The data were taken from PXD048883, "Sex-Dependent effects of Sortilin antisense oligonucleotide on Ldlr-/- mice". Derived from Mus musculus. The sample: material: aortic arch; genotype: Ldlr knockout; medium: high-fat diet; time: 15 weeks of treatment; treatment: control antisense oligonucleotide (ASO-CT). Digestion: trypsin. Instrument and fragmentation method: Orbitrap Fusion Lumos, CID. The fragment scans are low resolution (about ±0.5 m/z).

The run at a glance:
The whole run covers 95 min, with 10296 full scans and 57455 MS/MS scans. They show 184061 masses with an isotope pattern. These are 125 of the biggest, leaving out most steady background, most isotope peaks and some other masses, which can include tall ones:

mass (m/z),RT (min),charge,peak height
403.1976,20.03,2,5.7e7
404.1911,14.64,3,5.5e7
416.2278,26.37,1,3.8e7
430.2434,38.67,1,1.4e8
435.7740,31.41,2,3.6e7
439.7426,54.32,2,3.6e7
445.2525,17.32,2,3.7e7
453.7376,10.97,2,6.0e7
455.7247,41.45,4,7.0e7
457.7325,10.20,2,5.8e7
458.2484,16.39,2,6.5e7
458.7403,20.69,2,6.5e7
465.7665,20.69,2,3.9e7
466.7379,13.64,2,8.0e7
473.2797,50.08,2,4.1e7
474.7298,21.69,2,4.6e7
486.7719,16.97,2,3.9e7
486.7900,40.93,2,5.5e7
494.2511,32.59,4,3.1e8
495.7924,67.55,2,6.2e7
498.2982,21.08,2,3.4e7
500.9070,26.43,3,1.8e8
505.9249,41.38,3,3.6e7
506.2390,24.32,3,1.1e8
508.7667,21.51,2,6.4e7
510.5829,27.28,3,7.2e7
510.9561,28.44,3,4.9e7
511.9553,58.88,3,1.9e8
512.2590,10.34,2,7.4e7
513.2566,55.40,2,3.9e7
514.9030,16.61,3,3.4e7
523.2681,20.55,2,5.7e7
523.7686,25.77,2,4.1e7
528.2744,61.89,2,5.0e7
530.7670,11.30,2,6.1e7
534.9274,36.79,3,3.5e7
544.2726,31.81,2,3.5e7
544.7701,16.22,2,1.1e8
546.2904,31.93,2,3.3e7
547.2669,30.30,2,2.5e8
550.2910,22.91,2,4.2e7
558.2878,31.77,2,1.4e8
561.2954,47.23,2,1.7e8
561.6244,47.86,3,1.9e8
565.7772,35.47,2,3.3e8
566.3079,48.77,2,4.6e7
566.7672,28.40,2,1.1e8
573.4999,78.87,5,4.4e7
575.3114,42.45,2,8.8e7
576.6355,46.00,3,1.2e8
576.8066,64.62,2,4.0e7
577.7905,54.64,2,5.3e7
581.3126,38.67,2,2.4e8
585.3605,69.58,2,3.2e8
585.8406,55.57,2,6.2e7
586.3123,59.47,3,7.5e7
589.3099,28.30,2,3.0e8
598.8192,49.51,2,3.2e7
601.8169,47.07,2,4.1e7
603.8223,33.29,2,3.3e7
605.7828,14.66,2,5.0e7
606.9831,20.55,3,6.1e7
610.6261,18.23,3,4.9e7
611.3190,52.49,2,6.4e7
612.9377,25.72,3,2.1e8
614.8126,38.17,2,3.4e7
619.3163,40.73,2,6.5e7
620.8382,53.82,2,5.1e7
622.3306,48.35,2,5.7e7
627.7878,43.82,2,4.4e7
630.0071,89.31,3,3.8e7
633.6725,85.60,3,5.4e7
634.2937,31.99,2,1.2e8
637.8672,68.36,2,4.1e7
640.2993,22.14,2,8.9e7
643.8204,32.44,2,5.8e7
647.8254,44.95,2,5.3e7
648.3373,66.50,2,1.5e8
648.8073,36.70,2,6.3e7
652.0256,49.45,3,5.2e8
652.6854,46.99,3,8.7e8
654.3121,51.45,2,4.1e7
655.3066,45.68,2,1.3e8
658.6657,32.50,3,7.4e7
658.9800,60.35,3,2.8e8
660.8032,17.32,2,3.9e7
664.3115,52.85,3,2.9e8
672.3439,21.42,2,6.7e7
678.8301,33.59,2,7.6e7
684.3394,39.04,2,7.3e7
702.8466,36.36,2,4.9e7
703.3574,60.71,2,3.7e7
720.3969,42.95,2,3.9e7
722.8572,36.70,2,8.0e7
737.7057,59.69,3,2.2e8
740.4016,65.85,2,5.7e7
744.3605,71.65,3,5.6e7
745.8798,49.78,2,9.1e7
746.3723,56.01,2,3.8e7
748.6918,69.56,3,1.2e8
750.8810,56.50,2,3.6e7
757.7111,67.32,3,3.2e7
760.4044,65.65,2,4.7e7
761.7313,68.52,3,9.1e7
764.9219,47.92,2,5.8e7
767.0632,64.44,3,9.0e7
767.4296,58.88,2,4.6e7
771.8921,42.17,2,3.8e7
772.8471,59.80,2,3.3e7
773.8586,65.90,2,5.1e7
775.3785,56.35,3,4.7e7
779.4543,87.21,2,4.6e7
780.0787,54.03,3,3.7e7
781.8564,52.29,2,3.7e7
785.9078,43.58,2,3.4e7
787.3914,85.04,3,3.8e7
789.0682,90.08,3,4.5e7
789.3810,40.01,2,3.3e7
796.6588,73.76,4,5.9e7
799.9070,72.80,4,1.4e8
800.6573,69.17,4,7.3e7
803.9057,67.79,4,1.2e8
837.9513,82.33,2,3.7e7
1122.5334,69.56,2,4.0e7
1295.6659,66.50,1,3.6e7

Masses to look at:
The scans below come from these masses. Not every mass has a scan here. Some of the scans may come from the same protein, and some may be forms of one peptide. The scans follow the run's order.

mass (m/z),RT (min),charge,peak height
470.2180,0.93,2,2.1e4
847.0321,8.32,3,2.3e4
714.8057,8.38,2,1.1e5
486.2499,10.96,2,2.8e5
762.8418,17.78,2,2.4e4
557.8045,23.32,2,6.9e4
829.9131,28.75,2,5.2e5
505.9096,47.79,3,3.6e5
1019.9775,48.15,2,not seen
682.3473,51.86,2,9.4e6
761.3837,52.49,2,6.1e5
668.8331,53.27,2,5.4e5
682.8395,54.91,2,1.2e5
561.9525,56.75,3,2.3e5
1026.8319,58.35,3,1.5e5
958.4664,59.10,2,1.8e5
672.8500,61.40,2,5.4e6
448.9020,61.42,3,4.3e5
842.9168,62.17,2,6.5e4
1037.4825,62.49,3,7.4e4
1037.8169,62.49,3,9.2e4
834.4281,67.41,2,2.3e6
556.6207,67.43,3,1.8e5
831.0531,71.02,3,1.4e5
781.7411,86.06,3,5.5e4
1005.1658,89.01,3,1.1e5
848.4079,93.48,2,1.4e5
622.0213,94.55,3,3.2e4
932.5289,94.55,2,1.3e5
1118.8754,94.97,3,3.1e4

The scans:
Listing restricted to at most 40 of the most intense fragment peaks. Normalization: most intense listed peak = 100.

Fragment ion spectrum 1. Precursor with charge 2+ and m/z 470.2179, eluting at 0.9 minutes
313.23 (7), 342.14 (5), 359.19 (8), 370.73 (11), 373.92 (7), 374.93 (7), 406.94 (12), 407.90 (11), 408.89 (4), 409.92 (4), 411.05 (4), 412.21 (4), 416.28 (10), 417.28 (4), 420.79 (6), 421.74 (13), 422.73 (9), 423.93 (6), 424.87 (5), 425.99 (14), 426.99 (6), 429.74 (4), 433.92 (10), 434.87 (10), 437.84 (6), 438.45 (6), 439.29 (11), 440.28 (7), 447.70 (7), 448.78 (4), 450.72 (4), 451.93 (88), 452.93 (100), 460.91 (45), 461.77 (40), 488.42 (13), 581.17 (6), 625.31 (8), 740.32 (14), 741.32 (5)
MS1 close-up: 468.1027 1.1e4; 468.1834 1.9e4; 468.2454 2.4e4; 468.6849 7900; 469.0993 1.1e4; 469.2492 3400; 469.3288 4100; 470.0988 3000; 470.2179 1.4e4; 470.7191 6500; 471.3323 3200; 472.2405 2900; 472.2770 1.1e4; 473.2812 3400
Candidate: AQDHESPR
Conf.: 0.99
Peaks accounted for:
313.23 7 y5^2
342.14 5 y3-NH3
359.19 8 y3
370.73 11 y6^2
373.92 7 unassigned
374.93 7 unassigned
406.94 12 unassigned
407.90 11 unassigned
408.89 4 unassigned
409.92 4 unassigned
411.05 4 unassigned
412.21 4 unassigned
416.28 10 unassigned
417.28 4 unassigned
420.79 6 unassigned
421.74 13 unassigned
422.73 9 unassigned
423.93 6 unassigned
424.87 5 unassigned
425.99 14 unassigned
426.99 6 unassigned
429.74 4 unassigned
433.92 10 unassigned
434.87 10 y7^2
437.84 6 unassigned
438.45 6 unassigned
439.29 11 unassigned
440.28 7 unassigned
447.70 7 unassigned
448.78 4 unassigned
450.72 4 unassigned
451.93 88 unassigned
452.93 100 unassigned
460.91 45 parent-H2O^2
461.77 40 unassigned
488.42 13 unassigned
581.17 6 b5
625.31 8 y5
740.32 14 y6
741.32 5 y6 isotope

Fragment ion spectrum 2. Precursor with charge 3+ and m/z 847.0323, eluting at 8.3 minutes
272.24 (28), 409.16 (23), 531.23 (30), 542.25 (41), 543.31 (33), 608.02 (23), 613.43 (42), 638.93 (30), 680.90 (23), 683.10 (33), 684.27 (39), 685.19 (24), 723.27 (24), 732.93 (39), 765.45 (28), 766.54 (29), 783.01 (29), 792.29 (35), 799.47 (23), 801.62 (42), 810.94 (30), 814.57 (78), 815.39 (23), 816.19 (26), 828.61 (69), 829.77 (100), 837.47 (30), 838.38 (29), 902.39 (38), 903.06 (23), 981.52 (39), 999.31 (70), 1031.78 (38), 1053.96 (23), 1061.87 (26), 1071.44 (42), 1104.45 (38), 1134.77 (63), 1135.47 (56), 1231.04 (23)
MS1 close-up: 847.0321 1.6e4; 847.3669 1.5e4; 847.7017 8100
Candidate: ASSSSASSQSHSSTSEEDSSAAAQPR
Conf.: 0.90
Peaks accounted for:
272.24 28 y2
409.16 23 unassigned
531.23 30 unassigned
542.25 41 y5
543.31 33 unassigned
608.02 23 unassigned
613.43 42 y6
638.93 30 unassigned
680.90 23 unassigned
683.10 33 unassigned
684.27 39 unassigned
685.19 24 unassigned
723.27 24 unassigned
732.93 39 unassigned
765.45 28 y23^3 or a9
766.54 29 unassigned
783.01 29 unassigned
792.29 35 unassigned
799.47 23 unassigned
801.62 42 unassigned
810.94 30 unassigned
814.57 78 unassigned
815.39 23 unassigned
816.19 26 unassigned
828.61 69 unassigned
829.77 100 unassigned
837.47 30 unassigned
838.38 29 unassigned
902.39 38 y9
903.06 23 unassigned
981.52 39 y19^2
999.31 70 b21^2 or b11-H2O
1031.78 38 unassigned
1053.96 23 unassigned
1061.87 26 b23-NH3^2 or b23-H2O^2
1071.44 42 unassigned
1104.45 38 b12 or y22^2
1134.77 63 b24^2
1135.47 56 unassigned
1231.04 23 unassigned

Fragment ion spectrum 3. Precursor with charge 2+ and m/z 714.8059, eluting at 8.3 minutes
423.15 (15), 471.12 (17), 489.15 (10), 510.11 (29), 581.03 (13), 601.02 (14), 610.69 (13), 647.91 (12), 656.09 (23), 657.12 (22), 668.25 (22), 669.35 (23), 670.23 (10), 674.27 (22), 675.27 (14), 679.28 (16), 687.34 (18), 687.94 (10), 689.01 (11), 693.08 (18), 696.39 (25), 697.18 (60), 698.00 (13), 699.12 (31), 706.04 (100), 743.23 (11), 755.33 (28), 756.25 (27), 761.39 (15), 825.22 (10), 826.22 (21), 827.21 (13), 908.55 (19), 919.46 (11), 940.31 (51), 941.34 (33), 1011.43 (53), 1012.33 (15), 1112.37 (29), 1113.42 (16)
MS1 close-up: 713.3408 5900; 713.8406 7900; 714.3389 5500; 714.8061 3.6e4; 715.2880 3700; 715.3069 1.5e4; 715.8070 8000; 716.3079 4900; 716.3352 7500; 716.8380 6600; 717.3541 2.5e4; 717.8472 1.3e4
Candidate: SSAATANASSASC[+57.0215]SR[+0.9840]
Conf.: 0.30
Peaks accounted for:
423.15 15 y3
471.12 17 b6-H2O
489.15 10 b6
510.11 29 y4
581.03 13 y5
601.02 14 unassigned
610.69 13 unassigned
647.91 12 unassigned
656.09 23 unassigned
657.12 22 unassigned
668.25 22 y6
669.35 23 unassigned
670.23 10 unassigned
674.27 22 b8
675.27 14 unassigned
679.28 16 unassigned
687.34 18 unassigned
687.94 10 unassigned
689.01 11 unassigned
693.08 18 unassigned
696.39 25 unassigned
697.18 60 unassigned
698.00 13 unassigned
699.12 31 unassigned
706.04 100 parent-H2O^2
743.23 11 b9-H2O
755.33 28 y7
756.25 27 unassigned
761.39 15 b9
825.22 10 unassigned
826.22 21 y8
827.21 13 y8 isotope
908.55 19 unassigned
919.46 11 b11
940.31 51 y9
941.34 33 y9 isotope
1011.43 53 y10
1012.33 15 y10 isotope
1112.37 29 y11
1113.42 16 y11 isotope

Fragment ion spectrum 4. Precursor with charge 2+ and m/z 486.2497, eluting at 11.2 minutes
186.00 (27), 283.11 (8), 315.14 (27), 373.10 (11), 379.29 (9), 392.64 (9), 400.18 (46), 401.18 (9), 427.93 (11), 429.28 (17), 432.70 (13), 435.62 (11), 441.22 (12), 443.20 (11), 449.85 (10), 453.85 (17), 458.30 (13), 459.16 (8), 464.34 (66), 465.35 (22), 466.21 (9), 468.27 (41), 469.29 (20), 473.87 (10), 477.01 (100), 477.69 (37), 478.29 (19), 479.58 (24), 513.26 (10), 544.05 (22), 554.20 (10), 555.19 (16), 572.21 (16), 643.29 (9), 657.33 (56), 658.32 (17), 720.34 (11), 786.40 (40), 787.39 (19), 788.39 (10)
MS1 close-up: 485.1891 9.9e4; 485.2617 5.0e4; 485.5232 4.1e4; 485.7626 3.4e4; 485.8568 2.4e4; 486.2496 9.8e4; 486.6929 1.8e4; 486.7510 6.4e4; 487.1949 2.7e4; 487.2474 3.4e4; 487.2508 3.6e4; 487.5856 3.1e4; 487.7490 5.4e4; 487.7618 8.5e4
Candidate: NAEGSLPQR
Conf.: 0.99
Peaks accounted for:
186.00 27 b2
283.11 8 unassigned
315.14 27 b3
373.10 11 unassigned
379.29 9 unassigned
392.64 9 unassigned
400.18 46 y3
401.18 9 y3 isotope
427.93 11 unassigned
429.28 17 y8^2
432.70 13 unassigned
435.62 11 unassigned
441.22 12 b5-H2O
443.20 11 unassigned
449.85 10 unassigned
453.85 17 unassigned
458.30 13 unassigned
459.16 8 unassigned
464.34 66 unassigned
465.35 22 unassigned
466.21 9 unassigned
468.27 41 unassigned
469.29 20 unassigned
473.87 10 unassigned
477.01 100 parent-H2O^2
477.69 37 unassigned
478.29 19 unassigned
479.58 24 unassigned
513.26 10 y4
544.05 22 unassigned
554.20 10 b6-H2O
555.19 16 b6-NH3
572.21 16 b6
643.29 9 unassigned
657.33 56 y6
658.32 17 y6 isotope
720.34 11 unassigned
786.40 40 y7
787.39 19 y7 isotope
788.39 10 unassigned

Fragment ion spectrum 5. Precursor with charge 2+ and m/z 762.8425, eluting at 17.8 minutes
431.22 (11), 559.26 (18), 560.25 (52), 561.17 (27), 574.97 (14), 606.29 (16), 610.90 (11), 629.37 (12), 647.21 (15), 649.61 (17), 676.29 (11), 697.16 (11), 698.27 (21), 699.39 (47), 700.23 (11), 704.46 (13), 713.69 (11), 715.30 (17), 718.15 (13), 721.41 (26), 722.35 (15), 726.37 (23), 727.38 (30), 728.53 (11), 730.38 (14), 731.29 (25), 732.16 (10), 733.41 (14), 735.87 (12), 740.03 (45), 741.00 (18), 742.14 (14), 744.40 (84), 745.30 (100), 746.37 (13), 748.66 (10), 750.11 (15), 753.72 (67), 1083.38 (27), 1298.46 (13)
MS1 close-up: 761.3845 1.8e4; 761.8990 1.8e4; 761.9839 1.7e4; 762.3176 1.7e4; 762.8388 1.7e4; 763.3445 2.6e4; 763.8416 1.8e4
Candidate: LLSQGM[+15.9949]TEEEEDK
Conf.: 0.90
Peaks accounted for:
431.22 11 unassigned
559.26 18 unassigned
560.25 52 unassigned
561.17 27 unassigned
574.97 14 unassigned
606.29 16 y10^2
610.90 11 unassigned
629.37 12 b6-NH3
647.21 15 unassigned
649.61 17 unassigned
676.29 11 unassigned
697.16 11 unassigned
698.27 21 unassigned
699.39 47 unassigned
700.23 11 unassigned
704.46 13 unassigned
713.69 11 unassigned
715.30 17 unassigned
718.15 13 unassigned
721.41 26 unassigned
722.35 15 unassigned
726.37 23 unassigned
727.38 30 unassigned
728.53 11 unassigned
730.38 14 b7-NH3
731.29 25 unassigned
732.16 10 unassigned
733.41 14 unassigned
735.87 12 unassigned
740.03 45 unassigned
741.00 18 unassigned
742.14 14 unassigned
744.40 84 unassigned
745.30 100 unassigned
746.37 13 unassigned
748.66 10 unassigned
750.11 15 unassigned
753.72 67 parent-H2O^2
1083.38 27 y9
1298.46 13 y11

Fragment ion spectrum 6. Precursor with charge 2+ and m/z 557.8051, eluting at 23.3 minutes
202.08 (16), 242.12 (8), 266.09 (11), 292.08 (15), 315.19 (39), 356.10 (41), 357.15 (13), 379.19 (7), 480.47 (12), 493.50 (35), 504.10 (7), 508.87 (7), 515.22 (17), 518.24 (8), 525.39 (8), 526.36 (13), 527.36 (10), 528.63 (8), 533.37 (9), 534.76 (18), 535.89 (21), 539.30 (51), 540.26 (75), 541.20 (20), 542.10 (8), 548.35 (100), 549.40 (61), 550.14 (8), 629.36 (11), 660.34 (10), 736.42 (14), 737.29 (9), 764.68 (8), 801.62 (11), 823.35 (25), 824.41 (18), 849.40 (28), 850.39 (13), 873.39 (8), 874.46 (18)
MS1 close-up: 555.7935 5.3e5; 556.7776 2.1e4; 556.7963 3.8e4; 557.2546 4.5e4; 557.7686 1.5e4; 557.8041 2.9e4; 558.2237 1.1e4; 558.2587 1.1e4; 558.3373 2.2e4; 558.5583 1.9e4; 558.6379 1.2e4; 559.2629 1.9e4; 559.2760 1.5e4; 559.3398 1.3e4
Candidate: HQIIFEATR
Conf.: 0.80
Peaks accounted for:
202.08 16 unassigned
242.12 8 unassigned
266.09 11 b2
292.08 15 unassigned
315.19 39 unassigned
356.10 41 unassigned
357.15 13 unassigned
379.19 7 b3
480.47 12 unassigned
493.50 35 unassigned
504.10 7 unassigned
508.87 7 unassigned
515.22 17 unassigned
518.24 8 unassigned
525.39 8 unassigned
526.36 13 unassigned
527.36 10 unassigned
528.63 8 unassigned
533.37 9 unassigned
534.76 18 unassigned
535.89 21 unassigned
539.30 51 unassigned
540.26 75 unassigned
541.20 20 unassigned
542.10 8 unassigned
548.35 100 parent-H2O^2
549.40 61 unassigned
550.14 8 unassigned
629.36 11 unassigned
660.34 10 unassigned
736.42 14 y6
737.29 9 y6 isotope
764.68 8 unassigned
801.62 11 unassigned
823.35 25 unassigned
824.41 18 unassigned
849.40 28 y7
850.39 13 y7 isotope
873.39 8 unassigned
874.46 18 unassigned

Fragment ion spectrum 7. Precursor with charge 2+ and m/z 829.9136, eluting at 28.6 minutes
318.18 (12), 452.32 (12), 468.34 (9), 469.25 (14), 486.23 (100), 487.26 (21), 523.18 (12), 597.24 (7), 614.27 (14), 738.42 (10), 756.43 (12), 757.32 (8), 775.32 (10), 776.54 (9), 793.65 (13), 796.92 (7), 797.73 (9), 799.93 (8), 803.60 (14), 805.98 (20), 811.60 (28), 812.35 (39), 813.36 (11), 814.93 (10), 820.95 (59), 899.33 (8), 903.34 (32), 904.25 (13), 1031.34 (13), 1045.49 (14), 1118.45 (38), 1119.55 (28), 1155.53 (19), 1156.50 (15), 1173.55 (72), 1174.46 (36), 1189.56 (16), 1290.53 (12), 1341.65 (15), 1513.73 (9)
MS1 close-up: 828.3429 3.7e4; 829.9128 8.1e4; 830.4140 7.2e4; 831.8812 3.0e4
Candidate: ALLATASQC[+57.0215]Q[+0.9840]QPAGNK
Conf.: 0.95
Peaks accounted for:
318.18 12 y3
452.32 12 b5-H2O
468.34 9 y5-H2O
469.25 14 y5-NH3
486.23 100 y5
487.26 21 y5 isotope
523.18 12 b6-H2O
597.24 7 y6-NH3
614.27 14 y6
738.42 10 b8-H2O
756.43 12 b8
757.32 8 unassigned
775.32 10 unassigned
776.54 9 unassigned
793.65 13 unassigned
796.92 7 unassigned
797.73 9 unassigned
799.93 8 unassigned
803.60 14 unassigned
805.98 20 unassigned
811.60 28 unassigned
812.35 39 unassigned
813.36 11 unassigned
814.93 10 unassigned
820.95 59 parent-H2O^2
899.33 8 b9-NH3
903.34 32 y8
904.25 13 y8 isotope
1031.34 13 y9
1045.49 14 b10
1118.45 38 y10
1119.55 28 y10 isotope
1155.53 19 b11-H2O
1156.50 15 unassigned
1173.55 72 b11
1174.46 36 b11 isotope
1189.56 16 y11
1290.53 12 y12
1341.65 15 b13
1513.73 9 unassigned

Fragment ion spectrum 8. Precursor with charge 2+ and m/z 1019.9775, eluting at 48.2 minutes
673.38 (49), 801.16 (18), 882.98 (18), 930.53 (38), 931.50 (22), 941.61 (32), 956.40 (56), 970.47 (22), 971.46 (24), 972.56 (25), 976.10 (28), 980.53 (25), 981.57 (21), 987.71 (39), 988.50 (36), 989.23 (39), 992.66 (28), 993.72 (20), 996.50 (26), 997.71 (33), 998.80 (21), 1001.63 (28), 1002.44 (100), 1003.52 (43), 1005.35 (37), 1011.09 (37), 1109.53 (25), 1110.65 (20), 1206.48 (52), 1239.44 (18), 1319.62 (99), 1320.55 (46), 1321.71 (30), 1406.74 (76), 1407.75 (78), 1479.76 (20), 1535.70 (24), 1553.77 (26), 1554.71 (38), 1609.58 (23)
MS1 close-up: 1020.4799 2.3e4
Candidate: AATNFQSPYEEQLEQQR
Conf.: 0.90
Peaks accounted for:
673.38 49 y5
801.16 18 unassigned
882.98 18 unassigned
930.53 38 y7
931.50 22 y7 isotope
941.61 32 unassigned
956.40 56 unassigned
970.47 22 unassigned
971.46 24 unassigned
972.56 25 unassigned
976.10 28 unassigned
980.53 25 b9
981.57 21 unassigned
987.71 39 unassigned
988.50 36 unassigned
989.23 39 unassigned
992.66 28 unassigned
993.72 20 unassigned
996.50 26 unassigned
997.71 33 unassigned
998.80 21 unassigned
1001.63 28 unassigned
1002.44 100 unassigned
1003.52 43 unassigned
1005.35 37 unassigned
1011.09 37 parent-H2O^2
1109.53 25 b10
1110.65 20 b10 isotope
1206.48 52 unassigned
1239.44 18 unassigned
1319.62 99 y10
1320.55 46 y10 isotope
1321.71 30 unassigned
1406.74 76 y11
1407.75 78 y11 isotope
1479.76 20 b13
1535.70 24 unassigned
1553.77 26 unassigned
1554.71 38 unassigned
1609.58 23 unassigned

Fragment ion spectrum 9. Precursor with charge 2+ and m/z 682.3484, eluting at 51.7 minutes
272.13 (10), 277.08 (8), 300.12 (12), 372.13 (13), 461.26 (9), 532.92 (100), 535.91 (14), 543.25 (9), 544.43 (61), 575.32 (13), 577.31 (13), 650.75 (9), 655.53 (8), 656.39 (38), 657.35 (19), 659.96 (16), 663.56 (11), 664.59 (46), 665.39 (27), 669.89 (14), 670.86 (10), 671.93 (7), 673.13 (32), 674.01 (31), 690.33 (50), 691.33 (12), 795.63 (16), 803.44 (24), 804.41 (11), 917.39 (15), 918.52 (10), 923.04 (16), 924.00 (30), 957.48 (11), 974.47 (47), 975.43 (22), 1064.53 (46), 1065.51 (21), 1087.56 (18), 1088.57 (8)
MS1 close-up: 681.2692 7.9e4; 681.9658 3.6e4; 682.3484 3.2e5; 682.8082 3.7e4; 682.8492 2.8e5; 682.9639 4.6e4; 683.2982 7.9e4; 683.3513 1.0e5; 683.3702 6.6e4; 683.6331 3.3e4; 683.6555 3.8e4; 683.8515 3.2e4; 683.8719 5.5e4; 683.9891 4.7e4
Candidate: EFLGNLDNNSLK
Conf.: 0.99
Peaks accounted for:
272.13 10 unassigned
277.08 8 b2
300.12 12 unassigned
372.13 13 b3-H2O
461.26 9 y4
532.92 100 unassigned
535.91 14 unassigned
543.25 9 b5-H2O
544.43 61 y10^2
575.32 13 y5
577.31 13 unassigned
650.75 9 unassigned
655.53 8 unassigned
656.39 38 b6-H2O
657.35 19 unassigned
659.96 16 unassigned
663.56 11 unassigned
664.59 46 unassigned
665.39 27 unassigned
669.89 14 unassigned
670.86 10 unassigned
671.93 7 unassigned
673.13 32 parent-H2O^2
674.01 31 unassigned
690.33 50 y6
691.33 12 y6 isotope
795.63 16 unassigned
803.44 24 y7
804.41 11 y7 isotope
917.39 15 y8
918.52 10 y8 isotope
923.04 16 unassigned
924.00 30 unassigned
957.48 11 y9-NH3
974.47 47 y9
975.43 22 y9 isotope
1064.53 46 unassigned
1065.51 21 unassigned
1087.56 18 y10
1088.57 8 y10 isotope

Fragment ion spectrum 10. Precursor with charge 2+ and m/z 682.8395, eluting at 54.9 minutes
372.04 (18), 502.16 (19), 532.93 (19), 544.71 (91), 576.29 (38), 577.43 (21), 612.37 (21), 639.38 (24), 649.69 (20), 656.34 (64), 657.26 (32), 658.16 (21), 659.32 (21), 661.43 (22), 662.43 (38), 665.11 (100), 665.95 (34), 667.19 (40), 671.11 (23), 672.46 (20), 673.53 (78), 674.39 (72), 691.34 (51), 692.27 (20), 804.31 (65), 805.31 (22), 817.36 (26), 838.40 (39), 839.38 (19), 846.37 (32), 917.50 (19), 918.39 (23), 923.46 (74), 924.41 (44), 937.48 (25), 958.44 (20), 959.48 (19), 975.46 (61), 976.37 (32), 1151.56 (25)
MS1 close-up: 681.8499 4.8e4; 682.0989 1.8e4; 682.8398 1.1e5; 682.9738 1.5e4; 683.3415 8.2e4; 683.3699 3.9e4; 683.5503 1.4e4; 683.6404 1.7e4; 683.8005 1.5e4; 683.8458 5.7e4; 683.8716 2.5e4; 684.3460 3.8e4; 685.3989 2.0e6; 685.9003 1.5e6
Candidate: EFLGNLDNN[+0.9840]SLK
Conf.: 0.60
Competing matches: EFLGNLDN[+0.9840]NSLK (confidence 0.35)
Fragments explained for the leading candidate:
372.04 18 b3-H2O
502.16 19 unassigned
532.93 19 unassigned
544.71 91 y10^2
576.29 38 y5
577.43 21 unassigned
612.37 21 unassigned
639.38 24 unassigned
649.69 20 unassigned
656.34 64 b6-H2O
657.26 32 b6-H2O isotope
658.16 21 unassigned
659.32 21 unassigned
661.43 22 unassigned
662.43 38 unassigned
665.11 100 unassigned
665.95 34 unassigned
667.19 40 unassigned
671.11 23 unassigned
672.46 20 unassigned
673.53 78 parent-H2O^2
674.39 72 unassigned
691.34 51 y6
692.27 20 y6 isotope
804.31 65 y7
805.31 22 y7 isotope
817.36 26 unassigned
838.40 39 unassigned
839.38 19 unassigned
846.37 32 unassigned
917.50 19 unassigned
918.39 23 y8
923.46 74 unassigned
924.41 44 unassigned
937.48 25 unassigned
958.44 20 y9-NH3
959.48 19 unassigned
975.46 61 y9
976.37 32 y9 isotope
1151.56 25 unassigned

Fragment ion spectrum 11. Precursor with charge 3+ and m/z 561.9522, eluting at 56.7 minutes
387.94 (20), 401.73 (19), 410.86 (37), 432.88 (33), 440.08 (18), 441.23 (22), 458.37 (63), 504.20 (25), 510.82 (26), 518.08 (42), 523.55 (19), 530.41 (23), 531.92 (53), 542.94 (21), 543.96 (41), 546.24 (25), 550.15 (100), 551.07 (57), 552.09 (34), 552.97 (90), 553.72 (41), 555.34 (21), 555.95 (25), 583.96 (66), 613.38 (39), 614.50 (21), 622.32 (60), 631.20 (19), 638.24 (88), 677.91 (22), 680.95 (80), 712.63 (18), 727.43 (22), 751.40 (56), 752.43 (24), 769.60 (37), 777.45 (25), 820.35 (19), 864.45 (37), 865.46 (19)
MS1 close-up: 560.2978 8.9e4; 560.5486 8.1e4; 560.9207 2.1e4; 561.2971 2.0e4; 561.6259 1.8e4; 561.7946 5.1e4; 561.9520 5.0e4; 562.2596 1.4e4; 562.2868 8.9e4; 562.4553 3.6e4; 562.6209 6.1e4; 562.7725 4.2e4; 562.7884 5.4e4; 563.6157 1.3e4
Candidate: VNM[+15.9949]FNPTLEAQYIK
Conf.: 0.90
Peaks accounted for:
387.94 20 unassigned
401.73 19 b7-H2O^2
410.86 37 b7^2
432.88 33 y7^2
440.08 18 unassigned
441.23 22 unassigned
458.37 63 b8-H2O^2
504.20 25 unassigned
510.82 26 unassigned
518.08 42 unassigned
523.55 19 unassigned
530.41 23 unassigned
531.92 53 y9^2 or b9^2
542.94 21 unassigned
543.96 41 unassigned
546.24 25 unassigned
550.15 100 unassigned
551.07 57 unassigned
552.09 34 unassigned
552.97 90 unassigned
553.72 41 unassigned
555.34 21 unassigned
555.95 25 parent-H2O^3
583.96 66 unassigned
613.38 39 unassigned
614.50 21 unassigned
622.32 60 y5
631.20 19 b11^2
638.24 88 unassigned
677.91 22 unassigned
680.95 80 unassigned
712.63 18 unassigned
727.43 22 unassigned
751.40 56 y6
752.43 24 y6 isotope
769.60 37 b13^2
777.45 25 unassigned
820.35 19 b7
864.45 37 y7
865.46 19 y7 isotope

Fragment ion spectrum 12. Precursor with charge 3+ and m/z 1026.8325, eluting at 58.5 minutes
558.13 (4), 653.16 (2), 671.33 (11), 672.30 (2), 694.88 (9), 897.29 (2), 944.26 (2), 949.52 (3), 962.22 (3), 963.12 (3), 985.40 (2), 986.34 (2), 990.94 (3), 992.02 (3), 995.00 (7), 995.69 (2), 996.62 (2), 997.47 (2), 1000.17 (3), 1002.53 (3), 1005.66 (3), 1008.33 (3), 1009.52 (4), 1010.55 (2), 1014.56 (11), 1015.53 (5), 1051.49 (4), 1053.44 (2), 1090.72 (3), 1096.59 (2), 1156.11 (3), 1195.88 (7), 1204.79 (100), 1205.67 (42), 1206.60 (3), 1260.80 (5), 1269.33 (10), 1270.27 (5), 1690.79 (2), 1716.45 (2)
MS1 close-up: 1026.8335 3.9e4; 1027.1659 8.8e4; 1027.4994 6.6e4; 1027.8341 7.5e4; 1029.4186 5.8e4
Candidate: LLDSLEPPGEPGPSTSIPENDTVDGREEK
Conf.: 0.60
Peaks accounted for:
558.13 4 unassigned
653.16 2 unassigned
671.33 11 b6
672.30 2 b6 isotope
694.88 9 y12^2
897.29 2 unassigned
944.26 2 unassigned
949.52 3 unassigned
962.22 3 unassigned
963.12 3 unassigned
985.40 2 unassigned
986.34 2 unassigned
990.94 3 unassigned
992.02 3 unassigned
995.00 7 unassigned
995.69 2 unassigned
996.62 2 unassigned
997.47 2 unassigned
1000.17 3 unassigned
1002.53 3 unassigned
1005.66 3 unassigned
1008.33 3 unassigned
1009.52 4 unassigned
1010.55 2 unassigned
1014.56 11 y19^2
1015.53 5 unassigned
1051.49 4 b10
1053.44 2 unassigned
1090.72 3 unassigned
1096.59 2 unassigned
1156.11 3 y22^2
1195.88 7 unassigned
1204.79 100 y23^2
1205.67 42 unassigned
1206.60 3 unassigned
1260.80 5 unassigned
1269.33 10 y24^2
1270.27 5 unassigned
1690.79 2 b17
1716.45 2 unassigned

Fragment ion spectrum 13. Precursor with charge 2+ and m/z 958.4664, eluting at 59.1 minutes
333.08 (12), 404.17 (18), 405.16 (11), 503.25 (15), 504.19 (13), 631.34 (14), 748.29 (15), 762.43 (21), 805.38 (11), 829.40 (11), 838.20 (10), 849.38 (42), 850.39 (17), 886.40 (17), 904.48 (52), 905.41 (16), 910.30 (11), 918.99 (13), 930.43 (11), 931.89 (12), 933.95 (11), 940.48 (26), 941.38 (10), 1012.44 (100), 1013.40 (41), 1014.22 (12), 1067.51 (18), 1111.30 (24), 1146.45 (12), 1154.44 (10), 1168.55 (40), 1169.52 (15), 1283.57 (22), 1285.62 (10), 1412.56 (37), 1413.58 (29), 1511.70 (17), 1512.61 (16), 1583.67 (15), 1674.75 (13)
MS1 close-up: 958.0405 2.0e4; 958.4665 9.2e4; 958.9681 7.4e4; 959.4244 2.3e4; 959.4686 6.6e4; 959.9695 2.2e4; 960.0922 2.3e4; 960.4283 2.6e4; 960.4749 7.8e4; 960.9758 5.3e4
Candidate: LQYVEDGVYSMQVASAR
Conf.: 0.99
Peaks accounted for:
333.08 12 y3
404.17 18 y4
405.16 11 b3
503.25 15 y5
504.19 13 unassigned
631.34 14 y6
748.29 15 b6
762.43 21 y7
805.38 11 b7
829.40 11 unassigned
838.20 10 unassigned
849.38 42 y8
850.39 17 y8 isotope
886.40 17 b8-H2O
904.48 52 b8
905.41 16 b8 isotope
910.30 11 unassigned
918.99 13 unassigned
930.43 11 unassigned
931.89 12 unassigned
933.95 11 unassigned
940.48 26 unassigned
941.38 10 unassigned
1012.44 100 y9
1013.40 41 y9 isotope
1014.22 12 unassigned
1067.51 18 b9
1111.30 24 unassigned
1146.45 12 unassigned
1154.44 10 b10
1168.55 40 y11
1169.52 15 y11 isotope
1283.57 22 y12
1285.62 10 b11
1412.56 37 y13
1413.58 29 unassigned
1511.70 17 y14
1512.61 16 unassigned
1583.67 15 b14
1674.75 13 y15

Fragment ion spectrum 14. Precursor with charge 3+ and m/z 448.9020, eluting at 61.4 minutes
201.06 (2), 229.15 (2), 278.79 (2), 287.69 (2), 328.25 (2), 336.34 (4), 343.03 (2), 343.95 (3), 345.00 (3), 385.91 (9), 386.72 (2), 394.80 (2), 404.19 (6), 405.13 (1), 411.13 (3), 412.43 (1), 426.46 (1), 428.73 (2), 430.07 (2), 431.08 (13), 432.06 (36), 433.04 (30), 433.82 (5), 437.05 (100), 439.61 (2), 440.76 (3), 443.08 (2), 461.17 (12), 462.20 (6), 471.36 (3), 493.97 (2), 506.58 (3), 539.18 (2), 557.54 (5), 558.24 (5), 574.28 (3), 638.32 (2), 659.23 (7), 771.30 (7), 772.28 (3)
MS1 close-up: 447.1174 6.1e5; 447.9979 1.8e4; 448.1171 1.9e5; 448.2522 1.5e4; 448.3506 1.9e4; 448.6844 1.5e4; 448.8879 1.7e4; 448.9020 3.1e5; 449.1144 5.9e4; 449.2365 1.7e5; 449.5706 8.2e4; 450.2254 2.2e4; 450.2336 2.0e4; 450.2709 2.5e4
Candidate: EWLQVDLGTQR
Conf.: 0.99
Peaks accounted for:
201.06 2 unassigned
229.15 2 unassigned
278.79 2 unassigned
287.69 2 unassigned
328.25 2 unassigned
336.34 4 unassigned
343.03 2 unassigned
343.95 3 unassigned
345.00 3 unassigned
385.91 9 y7-H2O^2 or b6^2
386.72 2 unassigned
394.80 2 unassigned
404.19 6 y3
405.13 1 y3 isotope
411.13 3 b3-H2O
412.43 1 unassigned
426.46 1 unassigned
428.73 2 unassigned
430.07 2 unassigned
431.08 13 unassigned
432.06 36 unassigned
433.04 30 unassigned
433.82 5 unassigned
437.05 100 unassigned
439.61 2 unassigned
440.76 3 unassigned
443.08 2 unassigned
461.17 12 y4
462.20 6 unassigned
471.36 3 b8^2
493.97 2 unassigned
506.58 3 unassigned
539.18 2 b4-H2O
557.54 5 unassigned
558.24 5 unassigned
574.28 3 y5
638.32 2 unassigned
659.23 7 unassigned
771.30 7 b6
772.28 3 b6 isotope

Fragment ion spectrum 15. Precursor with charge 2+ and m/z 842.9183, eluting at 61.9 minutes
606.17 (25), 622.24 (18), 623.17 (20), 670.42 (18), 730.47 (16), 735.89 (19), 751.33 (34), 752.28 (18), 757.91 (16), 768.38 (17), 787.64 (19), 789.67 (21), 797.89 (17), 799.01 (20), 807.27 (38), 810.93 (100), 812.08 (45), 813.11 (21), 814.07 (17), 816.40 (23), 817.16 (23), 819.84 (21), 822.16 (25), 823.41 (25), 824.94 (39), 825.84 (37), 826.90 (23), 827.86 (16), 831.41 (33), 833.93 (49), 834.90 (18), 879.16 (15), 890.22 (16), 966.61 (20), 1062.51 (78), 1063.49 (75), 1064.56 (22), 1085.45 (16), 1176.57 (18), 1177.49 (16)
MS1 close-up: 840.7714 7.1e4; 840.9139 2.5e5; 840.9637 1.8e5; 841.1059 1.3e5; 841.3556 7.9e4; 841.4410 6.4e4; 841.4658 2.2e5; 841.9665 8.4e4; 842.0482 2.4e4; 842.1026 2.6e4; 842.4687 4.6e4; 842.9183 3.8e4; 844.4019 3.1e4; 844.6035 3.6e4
Candidate: VN[+0.9840]M[+15.9949]FNPTLEAQYIK
Conf.: 0.60
Competing matches: VNM[+15.9949]FN[+0.9840]PTLEAQYIK (confidence 0.05)
Fragments explained for the leading candidate:
606.17 25 b5-NH3
622.24 18 y5
623.17 20 b5
670.42 18 unassigned
730.47 16 unassigned
735.89 19 y12^2
751.33 34 y6
752.28 18 y6 isotope
757.91 16 unassigned
768.38 17 unassigned
787.64 19 unassigned
789.67 21 unassigned
797.89 17 unassigned
799.01 20 unassigned
807.27 38 unassigned
810.93 100 unassigned
812.08 45 unassigned
813.11 21 unassigned
814.07 17 unassigned
816.40 23 unassigned
817.16 23 unassigned
819.84 21 unassigned
822.16 25 unassigned
823.41 25 unassigned
824.94 39 unassigned
825.84 37 unassigned
826.90 23 unassigned
827.86 16 unassigned
831.41 33 unassigned
833.93 49 parent-H2O^2
834.90 18 unassigned
879.16 15 unassigned
890.22 16 unassigned
966.61 20 unassigned
1062.51 78 y9
1063.49 75 unassigned
1064.56 22 unassigned
1085.45 16 unassigned
1176.57 18 y10
1177.49 16 y10 isotope

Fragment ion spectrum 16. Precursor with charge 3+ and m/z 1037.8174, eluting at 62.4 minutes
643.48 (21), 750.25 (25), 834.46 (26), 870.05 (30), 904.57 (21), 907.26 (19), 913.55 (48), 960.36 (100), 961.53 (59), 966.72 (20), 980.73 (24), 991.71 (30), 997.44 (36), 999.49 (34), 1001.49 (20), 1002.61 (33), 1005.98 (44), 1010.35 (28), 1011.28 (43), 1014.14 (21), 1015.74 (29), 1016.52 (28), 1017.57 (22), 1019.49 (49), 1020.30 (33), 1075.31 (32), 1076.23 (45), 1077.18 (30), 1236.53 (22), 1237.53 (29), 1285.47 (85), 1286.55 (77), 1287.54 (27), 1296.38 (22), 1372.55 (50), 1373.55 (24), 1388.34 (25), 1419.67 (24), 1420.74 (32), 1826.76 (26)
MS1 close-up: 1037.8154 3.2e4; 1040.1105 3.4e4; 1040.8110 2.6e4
Candidate: RGDVLDYSSSGVSTNEASPLDPITEEDEK selected as M+1
Conf.: 0.90
Peaks accounted for:
643.48 21 y11^2
750.25 25 y6
834.46 26 b16^2
870.05 30 b17^2
904.57 21 b18-H2O^2
907.26 19 unassigned
913.55 48 b18^2
960.36 100 y8
961.53 59 y8 isotope
966.72 20 unassigned
980.73 24 unassigned
991.71 30 unassigned
997.44 36 unassigned
999.49 34 unassigned
1001.49 20 unassigned
1002.61 33 unassigned
1005.98 44 unassigned
1010.35 28 unassigned
1011.28 43 unassigned
1014.14 21 unassigned
1015.74 29 y19^2
1016.52 28 unassigned
1017.57 22 unassigned
1019.49 49 unassigned
1020.30 33 unassigned
1075.31 32 y9
1076.23 45 b21^2
1077.18 30 unassigned
1236.53 22 b12
1237.53 29 unassigned
1285.47 85 y11
1286.55 77 y11 isotope
1287.54 27 unassigned
1296.38 22 b25^2
1372.55 50 y12
1373.55 24 y12 isotope
1388.34 25 unassigned
1419.67 24 unassigned
1420.74 32 unassigned
1826.76 26 unassigned

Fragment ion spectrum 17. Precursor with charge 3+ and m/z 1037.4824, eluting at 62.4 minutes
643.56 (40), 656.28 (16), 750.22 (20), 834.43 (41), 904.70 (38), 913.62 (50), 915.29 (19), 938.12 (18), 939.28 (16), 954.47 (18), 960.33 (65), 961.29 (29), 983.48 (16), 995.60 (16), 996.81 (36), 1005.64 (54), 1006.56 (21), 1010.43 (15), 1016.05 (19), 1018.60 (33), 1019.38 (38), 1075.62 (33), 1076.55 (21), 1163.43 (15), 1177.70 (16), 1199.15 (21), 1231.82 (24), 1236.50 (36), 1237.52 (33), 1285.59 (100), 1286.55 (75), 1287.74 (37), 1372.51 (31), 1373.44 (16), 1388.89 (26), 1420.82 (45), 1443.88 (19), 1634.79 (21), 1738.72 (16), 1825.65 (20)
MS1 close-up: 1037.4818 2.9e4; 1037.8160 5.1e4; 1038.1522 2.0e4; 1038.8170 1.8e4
Candidate: RGDVLDYSSSGVSTNEASPLDPITEEDEK
Conf.: 0.90
Peaks accounted for:
643.56 40 y11^2
656.28 16 b6
750.22 20 y6
834.43 41 b16^2
904.70 38 unassigned
913.62 50 b18^2
915.29 19 unassigned
938.12 18 y17^2
939.28 16 unassigned
954.47 18 unassigned
960.33 65 y8
961.29 29 y8 isotope
983.48 16 unassigned
995.60 16 unassigned
996.81 36 unassigned
1005.64 54 unassigned
1006.56 21 unassigned
1010.43 15 unassigned
1016.05 19 y19^2
1018.60 33 b20^2
1019.38 38 unassigned
1075.62 33 y9 or b21^2
1076.55 21 unassigned
1163.43 15 unassigned
1177.70 16 unassigned
1199.15 21 unassigned
1231.82 24 b24^2
1236.50 36 b12
1237.52 33 b12 isotope
1285.59 100 y11 or y24^2
1286.55 75 unassigned
1287.74 37 unassigned
1372.51 31 y12
1373.44 16 y12 isotope
1388.89 26 unassigned
1420.82 45 unassigned
1443.88 19 y13
1634.79 21 unassigned
1738.72 16 b17
1825.65 20 b18

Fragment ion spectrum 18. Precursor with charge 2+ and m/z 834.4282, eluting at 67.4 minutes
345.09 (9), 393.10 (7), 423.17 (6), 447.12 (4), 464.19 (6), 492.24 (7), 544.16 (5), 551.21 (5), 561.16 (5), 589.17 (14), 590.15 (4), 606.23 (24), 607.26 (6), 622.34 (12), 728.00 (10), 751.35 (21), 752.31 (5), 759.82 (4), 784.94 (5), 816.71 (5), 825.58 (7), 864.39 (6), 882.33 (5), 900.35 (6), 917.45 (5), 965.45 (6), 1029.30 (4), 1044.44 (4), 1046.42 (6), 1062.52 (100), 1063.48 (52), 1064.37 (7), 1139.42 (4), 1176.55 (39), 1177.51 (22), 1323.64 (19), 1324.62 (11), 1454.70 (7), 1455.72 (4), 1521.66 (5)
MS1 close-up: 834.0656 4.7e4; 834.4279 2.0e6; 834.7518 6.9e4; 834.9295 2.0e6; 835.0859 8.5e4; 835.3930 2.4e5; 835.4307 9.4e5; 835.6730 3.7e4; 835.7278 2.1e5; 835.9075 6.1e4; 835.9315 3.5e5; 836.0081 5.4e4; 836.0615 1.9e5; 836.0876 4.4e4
Against scan 11, the neutral mass is about 15.99 Da lighter. Recurring here: scan 11's y5, y6 and y7.
Candidate: VNMFNPTLEAQYIK
Conf.: 0.99
Peaks accounted for:
345.09 9 b3
393.10 7 unassigned
423.17 6 y3
447.12 4 unassigned
464.19 6 a4
492.24 7 b4
544.16 5 unassigned
551.21 5 y4
561.16 5 unassigned
589.17 14 b5-NH3
590.15 4 b5-NH3 isotope
606.23 24 b5
607.26 6 b5 isotope
622.34 12 y5
728.00 10 y12^2
751.35 21 y6
752.31 5 y6 isotope
759.82 4 unassigned
784.94 5 y13^2
816.71 5 unassigned
825.58 7 parent-H2O^2
864.39 6 y7
882.33 5 unassigned
900.35 6 b8-NH3
917.45 5 b8
965.45 6 y8
1029.30 4 b9-NH3
1044.44 4 y9-H2O
1046.42 6 b9
1062.52 100 y9
1063.48 52 y9 isotope
1064.37 7 unassigned
1139.42 4 unassigned
1176.55 39 y10
1177.51 22 y10 isotope
1323.64 19 y11
1324.62 11 y11 isotope
1454.70 7 y12
1455.72 4 y12 isotope
1521.66 5 b13

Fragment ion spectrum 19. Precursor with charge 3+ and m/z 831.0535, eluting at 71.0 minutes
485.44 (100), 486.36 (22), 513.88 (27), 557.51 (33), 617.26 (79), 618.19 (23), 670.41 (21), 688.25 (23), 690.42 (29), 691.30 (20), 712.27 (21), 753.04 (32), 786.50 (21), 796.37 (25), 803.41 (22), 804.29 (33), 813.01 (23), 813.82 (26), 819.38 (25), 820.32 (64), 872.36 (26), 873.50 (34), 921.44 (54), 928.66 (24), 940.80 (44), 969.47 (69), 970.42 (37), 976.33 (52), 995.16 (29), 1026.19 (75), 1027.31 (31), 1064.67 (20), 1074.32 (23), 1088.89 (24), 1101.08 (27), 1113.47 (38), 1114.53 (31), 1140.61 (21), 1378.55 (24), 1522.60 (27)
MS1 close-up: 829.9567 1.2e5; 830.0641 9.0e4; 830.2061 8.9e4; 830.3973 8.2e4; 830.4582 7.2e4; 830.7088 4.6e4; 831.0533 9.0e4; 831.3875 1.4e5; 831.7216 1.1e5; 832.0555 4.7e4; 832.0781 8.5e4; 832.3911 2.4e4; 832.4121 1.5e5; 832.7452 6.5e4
Candidate: NVMSAFGLTDDQVSGPPSAPTEDR
Conf.: 0.90
Peaks accounted for:
485.44 100 y9^2
486.36 22 unassigned
513.88 27 y10^2
557.51 33 y11^2
617.26 79 y5
618.19 23 y5 isotope
670.41 21 unassigned
688.25 23 y6
690.42 29 unassigned
691.30 20 unassigned
712.27 21 unassigned
753.04 32 b15-H2O^2
786.50 21 unassigned
796.37 25 unassigned
803.41 22 b8-NH3
804.29 33 unassigned
813.01 23 unassigned
813.82 26 unassigned
819.38 25 unassigned
820.32 64 b8
872.36 26 y8
873.50 34 unassigned
921.44 54 b9 or y18^2
928.66 24 unassigned
940.80 44 unassigned
969.47 69 y9
970.42 37 y9 isotope
976.33 52 unassigned
995.16 29 y19^2
1026.19 75 unassigned
1027.31 31 unassigned
1064.67 20 unassigned
1074.32 23 y21^2
1088.89 24 unassigned
1101.08 27 unassigned
1113.47 38 y11
1114.53 31 y11 isotope
1140.61 21 unassigned
1378.55 24 b13
1522.60 27 b15

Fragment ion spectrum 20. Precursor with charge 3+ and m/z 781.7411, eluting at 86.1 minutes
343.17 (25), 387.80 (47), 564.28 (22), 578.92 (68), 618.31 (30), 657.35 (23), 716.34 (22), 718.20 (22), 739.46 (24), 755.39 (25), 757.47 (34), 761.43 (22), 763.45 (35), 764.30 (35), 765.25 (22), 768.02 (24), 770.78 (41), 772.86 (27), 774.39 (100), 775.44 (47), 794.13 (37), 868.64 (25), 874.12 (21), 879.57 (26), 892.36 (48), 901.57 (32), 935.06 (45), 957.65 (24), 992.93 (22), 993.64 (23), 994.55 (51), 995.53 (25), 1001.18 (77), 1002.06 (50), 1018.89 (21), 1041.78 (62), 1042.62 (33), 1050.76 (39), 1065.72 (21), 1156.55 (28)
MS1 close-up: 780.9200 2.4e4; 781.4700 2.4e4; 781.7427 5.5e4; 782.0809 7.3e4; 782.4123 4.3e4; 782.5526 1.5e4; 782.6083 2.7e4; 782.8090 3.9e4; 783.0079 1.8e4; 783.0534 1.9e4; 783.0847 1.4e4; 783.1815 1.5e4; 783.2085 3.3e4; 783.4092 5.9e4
Candidate: TIVDLGGTPM[+15.9949]VSPDGLPLFGQGR
Conf.: 0.90
Peaks accounted for:
343.17 25 y3-NH3
387.80 47 y7^2
564.28 22 y5
578.92 68 y11^2
618.31 30 unassigned
657.35 23 unassigned
716.34 22 unassigned
718.20 22 unassigned
739.46 24 b8-H2O
755.39 25 unassigned
757.47 34 b8
761.43 22 unassigned
763.45 35 unassigned
764.30 35 unassigned
765.25 22 unassigned
768.02 24 unassigned
770.78 41 unassigned
772.86 27 unassigned
774.39 100 y7
775.44 47 y7 isotope
794.13 37 y15^2
868.64 25 unassigned
874.12 21 unassigned
879.57 26 unassigned
892.36 48 unassigned
901.57 32 y18^2
935.06 45 unassigned
957.65 24 unassigned
992.93 22 b20^2
993.64 23 unassigned
994.55 51 unassigned
995.53 25 unassigned
1001.18 77 unassigned
1002.06 50 unassigned
1018.89 21 unassigned
1041.78 62 unassigned
1042.62 33 unassigned
1050.76 39 unassigned
1065.72 21 unassigned
1156.55 28 y11

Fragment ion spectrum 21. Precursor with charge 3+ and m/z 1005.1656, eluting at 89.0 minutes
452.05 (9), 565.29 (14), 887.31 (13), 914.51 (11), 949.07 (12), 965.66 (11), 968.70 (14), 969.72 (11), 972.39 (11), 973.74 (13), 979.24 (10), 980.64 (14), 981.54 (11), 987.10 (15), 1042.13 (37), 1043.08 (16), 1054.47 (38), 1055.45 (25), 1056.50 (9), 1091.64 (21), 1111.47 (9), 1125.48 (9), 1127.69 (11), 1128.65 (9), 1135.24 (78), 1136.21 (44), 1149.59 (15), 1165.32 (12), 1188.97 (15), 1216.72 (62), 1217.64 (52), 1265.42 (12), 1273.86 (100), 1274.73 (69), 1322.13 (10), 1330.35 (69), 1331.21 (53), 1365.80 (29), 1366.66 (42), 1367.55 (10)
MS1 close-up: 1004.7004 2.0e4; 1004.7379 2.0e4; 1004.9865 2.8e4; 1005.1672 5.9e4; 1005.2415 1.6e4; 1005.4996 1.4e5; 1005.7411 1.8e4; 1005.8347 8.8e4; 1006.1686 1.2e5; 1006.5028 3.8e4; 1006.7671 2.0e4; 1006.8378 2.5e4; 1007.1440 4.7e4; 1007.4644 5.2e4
Candidate: LGLALNYSVFYYEIQNAPEQ[+0.9840]AC[+57.0215]HLAK
Conf.: 0.75
Peaks accounted for:
452.05 9 unassigned
565.29 14 b6-NH3
887.31 13 y15^2 or y22^3
914.51 11 b9-NH3
949.07 12 unassigned
965.66 11 unassigned
968.70 14 y16^2
969.72 11 unassigned
972.39 11 unassigned
973.74 13 unassigned
979.24 10 unassigned
980.64 14 b17^2
981.54 11 unassigned
987.10 15 unassigned
1042.13 37 y17^2
1043.08 16 unassigned
1054.47 38 y9
1055.45 25 y9 isotope
1056.50 9 unassigned
1091.64 21 y18^2
1111.47 9 unassigned
1125.48 9 y10
1127.69 11 unassigned
1128.65 9 unassigned
1135.24 78 y19^2
1136.21 44 unassigned
1149.59 15 unassigned
1165.32 12 unassigned
1188.97 15 unassigned
1216.72 62 y20^2
1217.64 52 unassigned
1265.42 12 unassigned
1273.86 100 y21^2 or b22^2
1274.73 69 unassigned
1322.13 10 unassigned
1330.35 69 y22^2
1331.21 53 unassigned
1365.80 29 y23^2
1366.66 42 unassigned
1367.55 10 unassigned

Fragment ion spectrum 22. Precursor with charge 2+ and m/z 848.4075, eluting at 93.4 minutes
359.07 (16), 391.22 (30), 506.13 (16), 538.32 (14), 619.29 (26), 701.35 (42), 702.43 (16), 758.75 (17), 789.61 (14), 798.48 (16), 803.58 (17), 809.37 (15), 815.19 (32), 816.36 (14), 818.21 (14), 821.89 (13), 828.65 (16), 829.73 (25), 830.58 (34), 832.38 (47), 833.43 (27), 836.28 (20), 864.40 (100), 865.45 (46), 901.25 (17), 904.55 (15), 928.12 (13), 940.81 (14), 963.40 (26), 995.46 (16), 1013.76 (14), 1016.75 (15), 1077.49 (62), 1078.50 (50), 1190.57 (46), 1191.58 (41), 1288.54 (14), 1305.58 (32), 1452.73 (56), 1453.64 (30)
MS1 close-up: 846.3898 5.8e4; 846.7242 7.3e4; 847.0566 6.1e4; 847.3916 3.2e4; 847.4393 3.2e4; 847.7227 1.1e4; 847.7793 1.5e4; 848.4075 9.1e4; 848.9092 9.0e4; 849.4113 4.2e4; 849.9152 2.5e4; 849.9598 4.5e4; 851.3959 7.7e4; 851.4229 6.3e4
Candidate: DQDFLNVYYFFPK
Conf.: 0.99
Peaks accounted for:
359.07 16 b3
391.22 30 y3
506.13 16 b4
538.32 14 y4
619.29 26 b5
701.35 42 y5
702.43 16 y5 isotope
758.75 17 unassigned
789.61 14 unassigned
798.48 16 unassigned
803.58 17 unassigned
809.37 15 unassigned
815.19 32 unassigned
816.36 14 unassigned
818.21 14 unassigned
821.89 13 unassigned
828.65 16 unassigned
829.73 25 unassigned
830.58 34 unassigned
832.38 47 b7
833.43 27 b7 isotope
836.28 20 unassigned
864.40 100 y6
865.45 46 y6 isotope
901.25 17 unassigned
904.55 15 unassigned
928.12 13 unassigned
940.81 14 unassigned
963.40 26 y7
995.46 16 b8
1013.76 14 unassigned
1016.75 15 unassigned
1077.49 62 y8
1078.50 50 y8 isotope
1190.57 46 y9
1191.58 41 y9 isotope
1288.54 14 b10-NH3
1305.58 32 b10
1452.73 56 y11
1453.64 30 y11 isotope

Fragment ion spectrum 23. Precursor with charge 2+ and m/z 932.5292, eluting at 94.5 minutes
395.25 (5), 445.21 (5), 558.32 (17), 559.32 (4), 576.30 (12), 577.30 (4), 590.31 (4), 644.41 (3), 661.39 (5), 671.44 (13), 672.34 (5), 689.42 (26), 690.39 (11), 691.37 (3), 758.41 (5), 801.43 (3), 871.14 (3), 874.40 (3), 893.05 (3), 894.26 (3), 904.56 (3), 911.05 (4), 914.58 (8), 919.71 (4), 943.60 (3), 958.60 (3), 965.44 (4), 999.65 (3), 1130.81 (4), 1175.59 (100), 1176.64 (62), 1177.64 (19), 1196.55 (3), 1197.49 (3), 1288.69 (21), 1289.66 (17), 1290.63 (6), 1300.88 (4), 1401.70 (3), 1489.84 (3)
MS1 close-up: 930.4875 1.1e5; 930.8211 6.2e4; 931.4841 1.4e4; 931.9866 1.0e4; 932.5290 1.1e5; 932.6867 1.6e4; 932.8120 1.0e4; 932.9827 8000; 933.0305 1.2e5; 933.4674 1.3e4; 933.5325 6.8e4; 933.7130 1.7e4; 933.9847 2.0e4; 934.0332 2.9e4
Candidate: VYISLLPLDDGLSLAFK
Conf.: 0.90
Peaks accounted for:
395.25 5 unassigned
445.21 5 b4-H2O
558.32 17 b5-H2O
559.32 4 unassigned
576.30 12 b5
577.30 4 b5 isotope
590.31 4 unassigned
644.41 3 unassigned
661.39 5 unassigned
671.44 13 b6-H2O
672.34 5 unassigned
689.42 26 b6
690.39 11 b6 isotope
691.37 3 unassigned
758.41 5 a7
801.43 3 y15^2
871.14 3 unassigned
874.40 3 unassigned
893.05 3 unassigned
894.26 3 unassigned
904.56 3 unassigned
911.05 4 unassigned
914.58 8 unassigned
919.71 4 unassigned
943.60 3 unassigned
958.60 3 unassigned
965.44 4 y9
999.65 3 unassigned
1130.81 4 unassigned
1175.59 100 y11
1176.64 62 y11 isotope
1177.64 19 unassigned
1196.55 3 unassigned
1197.49 3 unassigned
1288.69 21 y12
1289.66 17 y12 isotope
1290.63 6 unassigned
1300.88 4 unassigned
1401.70 3 y13
1489.84 3 unassigned

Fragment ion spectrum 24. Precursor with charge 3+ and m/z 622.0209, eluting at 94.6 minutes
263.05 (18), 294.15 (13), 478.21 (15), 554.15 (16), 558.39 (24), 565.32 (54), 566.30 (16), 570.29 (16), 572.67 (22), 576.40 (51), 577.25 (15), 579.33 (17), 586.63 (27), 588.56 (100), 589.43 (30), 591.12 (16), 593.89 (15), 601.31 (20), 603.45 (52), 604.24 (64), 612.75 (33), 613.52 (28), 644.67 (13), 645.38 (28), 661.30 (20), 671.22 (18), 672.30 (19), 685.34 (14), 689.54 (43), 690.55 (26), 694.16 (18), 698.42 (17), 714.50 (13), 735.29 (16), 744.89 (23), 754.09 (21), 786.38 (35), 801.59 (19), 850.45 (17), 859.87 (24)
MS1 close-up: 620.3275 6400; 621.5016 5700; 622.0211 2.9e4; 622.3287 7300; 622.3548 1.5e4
Same neutral mass as scan 23, in a different charge state and at about the same time. The peaks in common include scan 23's b5, b6 and y15^2.
Candidate: VYISLLPLDDGLSLAFK
Conf.: 0.99
Peaks accounted for:
263.05 18 b2
294.15 13 y2
478.21 15 y4
554.15 16 unassigned
558.39 24 b5-H2O
565.32 54 y5
566.30 16 y5 isotope
570.29 16 unassigned
572.67 22 unassigned
576.40 51 b5
577.25 15 b5 isotope
579.33 17 unassigned
586.63 27 unassigned
588.56 100 y11^2
589.43 30 unassigned
591.12 16 unassigned
593.89 15 b11^2
601.31 20 unassigned
603.45 52 unassigned
604.24 64 unassigned
612.75 33 unassigned
613.52 28 unassigned
644.67 13 unassigned
645.38 28 unassigned
661.30 20 unassigned
671.22 18 unassigned
672.30 19 unassigned
685.34 14 unassigned
689.54 43 b6
690.55 26 unassigned
694.16 18 b13^2
698.42 17 unassigned
714.50 13 unassigned
735.29 16 y7
744.89 23 y14^2
754.09 21 unassigned
786.38 35 b7 or b15^2
801.59 19 y15^2
850.45 17 y8
859.87 24 unassigned

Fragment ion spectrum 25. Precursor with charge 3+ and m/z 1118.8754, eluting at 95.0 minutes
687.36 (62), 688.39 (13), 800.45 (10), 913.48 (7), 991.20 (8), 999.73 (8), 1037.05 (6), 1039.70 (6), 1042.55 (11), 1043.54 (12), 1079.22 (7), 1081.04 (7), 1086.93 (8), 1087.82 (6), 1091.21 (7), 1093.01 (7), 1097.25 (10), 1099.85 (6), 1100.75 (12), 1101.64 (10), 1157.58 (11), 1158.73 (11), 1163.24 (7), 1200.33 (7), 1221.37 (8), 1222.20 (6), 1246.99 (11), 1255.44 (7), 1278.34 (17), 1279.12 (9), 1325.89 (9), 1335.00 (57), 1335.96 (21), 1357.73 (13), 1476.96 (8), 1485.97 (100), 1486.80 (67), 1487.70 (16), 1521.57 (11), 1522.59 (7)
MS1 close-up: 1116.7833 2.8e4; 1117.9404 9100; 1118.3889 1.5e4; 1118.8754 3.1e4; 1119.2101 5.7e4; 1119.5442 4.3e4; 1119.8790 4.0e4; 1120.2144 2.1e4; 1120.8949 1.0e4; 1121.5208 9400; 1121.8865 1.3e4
Candidate: DPTAPC[+57.0215]SLTDALDHFQVESLDELIPNDLTK
Conf.: 0.90
Peaks accounted for:
687.36 62 y6
688.39 13 y6 isotope
800.45 10 y7
913.48 7 y8
991.20 8 unassigned
999.73 8 y17^2 or b18^2
1037.05 6 unassigned
1039.70 6 unassigned
1042.55 11 y9
1043.54 12 unassigned
1079.22 7 unassigned
1081.04 7 unassigned
1086.93 8 unassigned
1087.82 6 unassigned
1091.21 7 unassigned
1093.01 7 unassigned
1097.25 10 unassigned
1099.85 6 unassigned
1100.75 12 unassigned
1101.64 10 unassigned
1157.58 11 y10
1158.73 11 unassigned
1163.24 7 unassigned
1200.33 7 unassigned
1221.37 8 unassigned
1222.20 6 unassigned
1246.99 11 unassigned
1255.44 7 unassigned
1278.34 17 b23^2
1279.12 9 unassigned
1325.89 9 b24-H2O^2
1335.00 57 b24^2
1335.96 21 unassigned
1357.73 13 y12
1476.96 8 y26-H2O^2
1485.97 100 y26^2
1486.80 67 y13
1487.70 16 y13 isotope
1521.57 11 y27^2
1522.59 7 unassigned

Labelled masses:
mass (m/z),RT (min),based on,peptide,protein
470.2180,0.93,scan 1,AQDHESPR,a variant or close relative of Sorbs2
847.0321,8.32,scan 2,ASSSSASSQSHSSTSEEDSSAAAQPR,Fndc1
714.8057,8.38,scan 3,SSAATANASSASC[+57.0215]SR[+0.9840] (only a guess),"Ckap4, if the peptide is right"
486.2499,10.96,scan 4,NAEGSLPQR,Gucy1a1
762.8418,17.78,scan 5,LLSQGM[+15.9949]TEEEEDK,Pik3r4
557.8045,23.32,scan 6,HQIIFEATR (uncertain),"Mamdc2, if the peptide is right"
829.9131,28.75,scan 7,ALLATASQC[+57.0215]Q[+0.9840]QPAGNK,Cap1
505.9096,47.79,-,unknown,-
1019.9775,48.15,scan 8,AATNFQSPYEEQLEQQR,Golim4
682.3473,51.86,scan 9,EFLGNLDNNSLK,Mfge8
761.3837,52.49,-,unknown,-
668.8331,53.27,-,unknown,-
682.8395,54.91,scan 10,EFLGNLDNN[+0.9840]SLK (site uncertain),Mfge8
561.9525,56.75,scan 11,VNM[+15.9949]FNPTLEAQYIK,Mfge8
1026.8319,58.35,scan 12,LLDSLEPPGEPGPSTSIPENDTVDGREEK (uncertain),"Tfg, if the peptide is right"
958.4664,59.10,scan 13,LQYVEDGVYSMQVASAR,Ckap4
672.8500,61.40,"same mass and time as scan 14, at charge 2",EWLQVDLGTQR,Mfge8
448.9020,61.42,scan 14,EWLQVDLGTQR,Mfge8
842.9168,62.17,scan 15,VN[+0.9840]M[+15.9949]FNPTLEAQYIK (uncertain),"Mfge8, if the peptide is right"
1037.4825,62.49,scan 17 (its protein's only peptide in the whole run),RGDVLDYSSSGVSTNEASPLDPITEEDEK,Kidins220 (rests on one peptide)
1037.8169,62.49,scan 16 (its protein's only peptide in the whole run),RGDVLDYSSSGVSTNEASPLDPITEEDEK selected as M+1,Kidins220 (rests on one peptide)
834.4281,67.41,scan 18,VNMFNPTLEAQYIK,Mfge8
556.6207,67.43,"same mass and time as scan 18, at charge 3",VNMFNPTLEAQYIK,Mfge8
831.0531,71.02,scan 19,NVMSAFGLTDDQVSGPPSAPTEDR,Tfg
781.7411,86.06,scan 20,TIVDLGGTPM[+15.9949]VSPDGLPLFGQGR,Fndc1
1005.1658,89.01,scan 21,LGLALNYSVFYYEIQNAPEQ[+0.9840]AC[+57.0215]HLAK (uncertain),"Ywhag, if the peptide is right"
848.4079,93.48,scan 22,DQDFLNVYYFFPK,Gucy1a1
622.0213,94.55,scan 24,VYISLLPLDDGLSLAFK,Comtd1
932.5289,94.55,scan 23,VYISLLPLDDGLSLAFK,Comtd1
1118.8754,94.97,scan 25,DPTAPC[+57.0215]SLTDALDHFQVESLDELIPNDLTK,Fndc1

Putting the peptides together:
- Scans 2, 20 and 25: 3 peptides of Fibronectin type III domain-containing protein 1 (Fndc1, A0A6I8MWX0). These scans cover residues 680-705, 1327-1349 and 1560-1589 of its 1833 residues.
- Scans 4 and 22: 2 peptides of Guanylate cyclase soluble subunit alpha-1 (Gucy1a1, Q9ERL9). These scans cover residues 54-62 and 196-208 of its 691 residues.
- Scans 9, 10, 11, 14 and 18: 3 peptides of Lactadherin (Mfge8, P21956). These scans cover residues 259-284 and 365-375 of its 463 residues. Scan 15 may belong here too.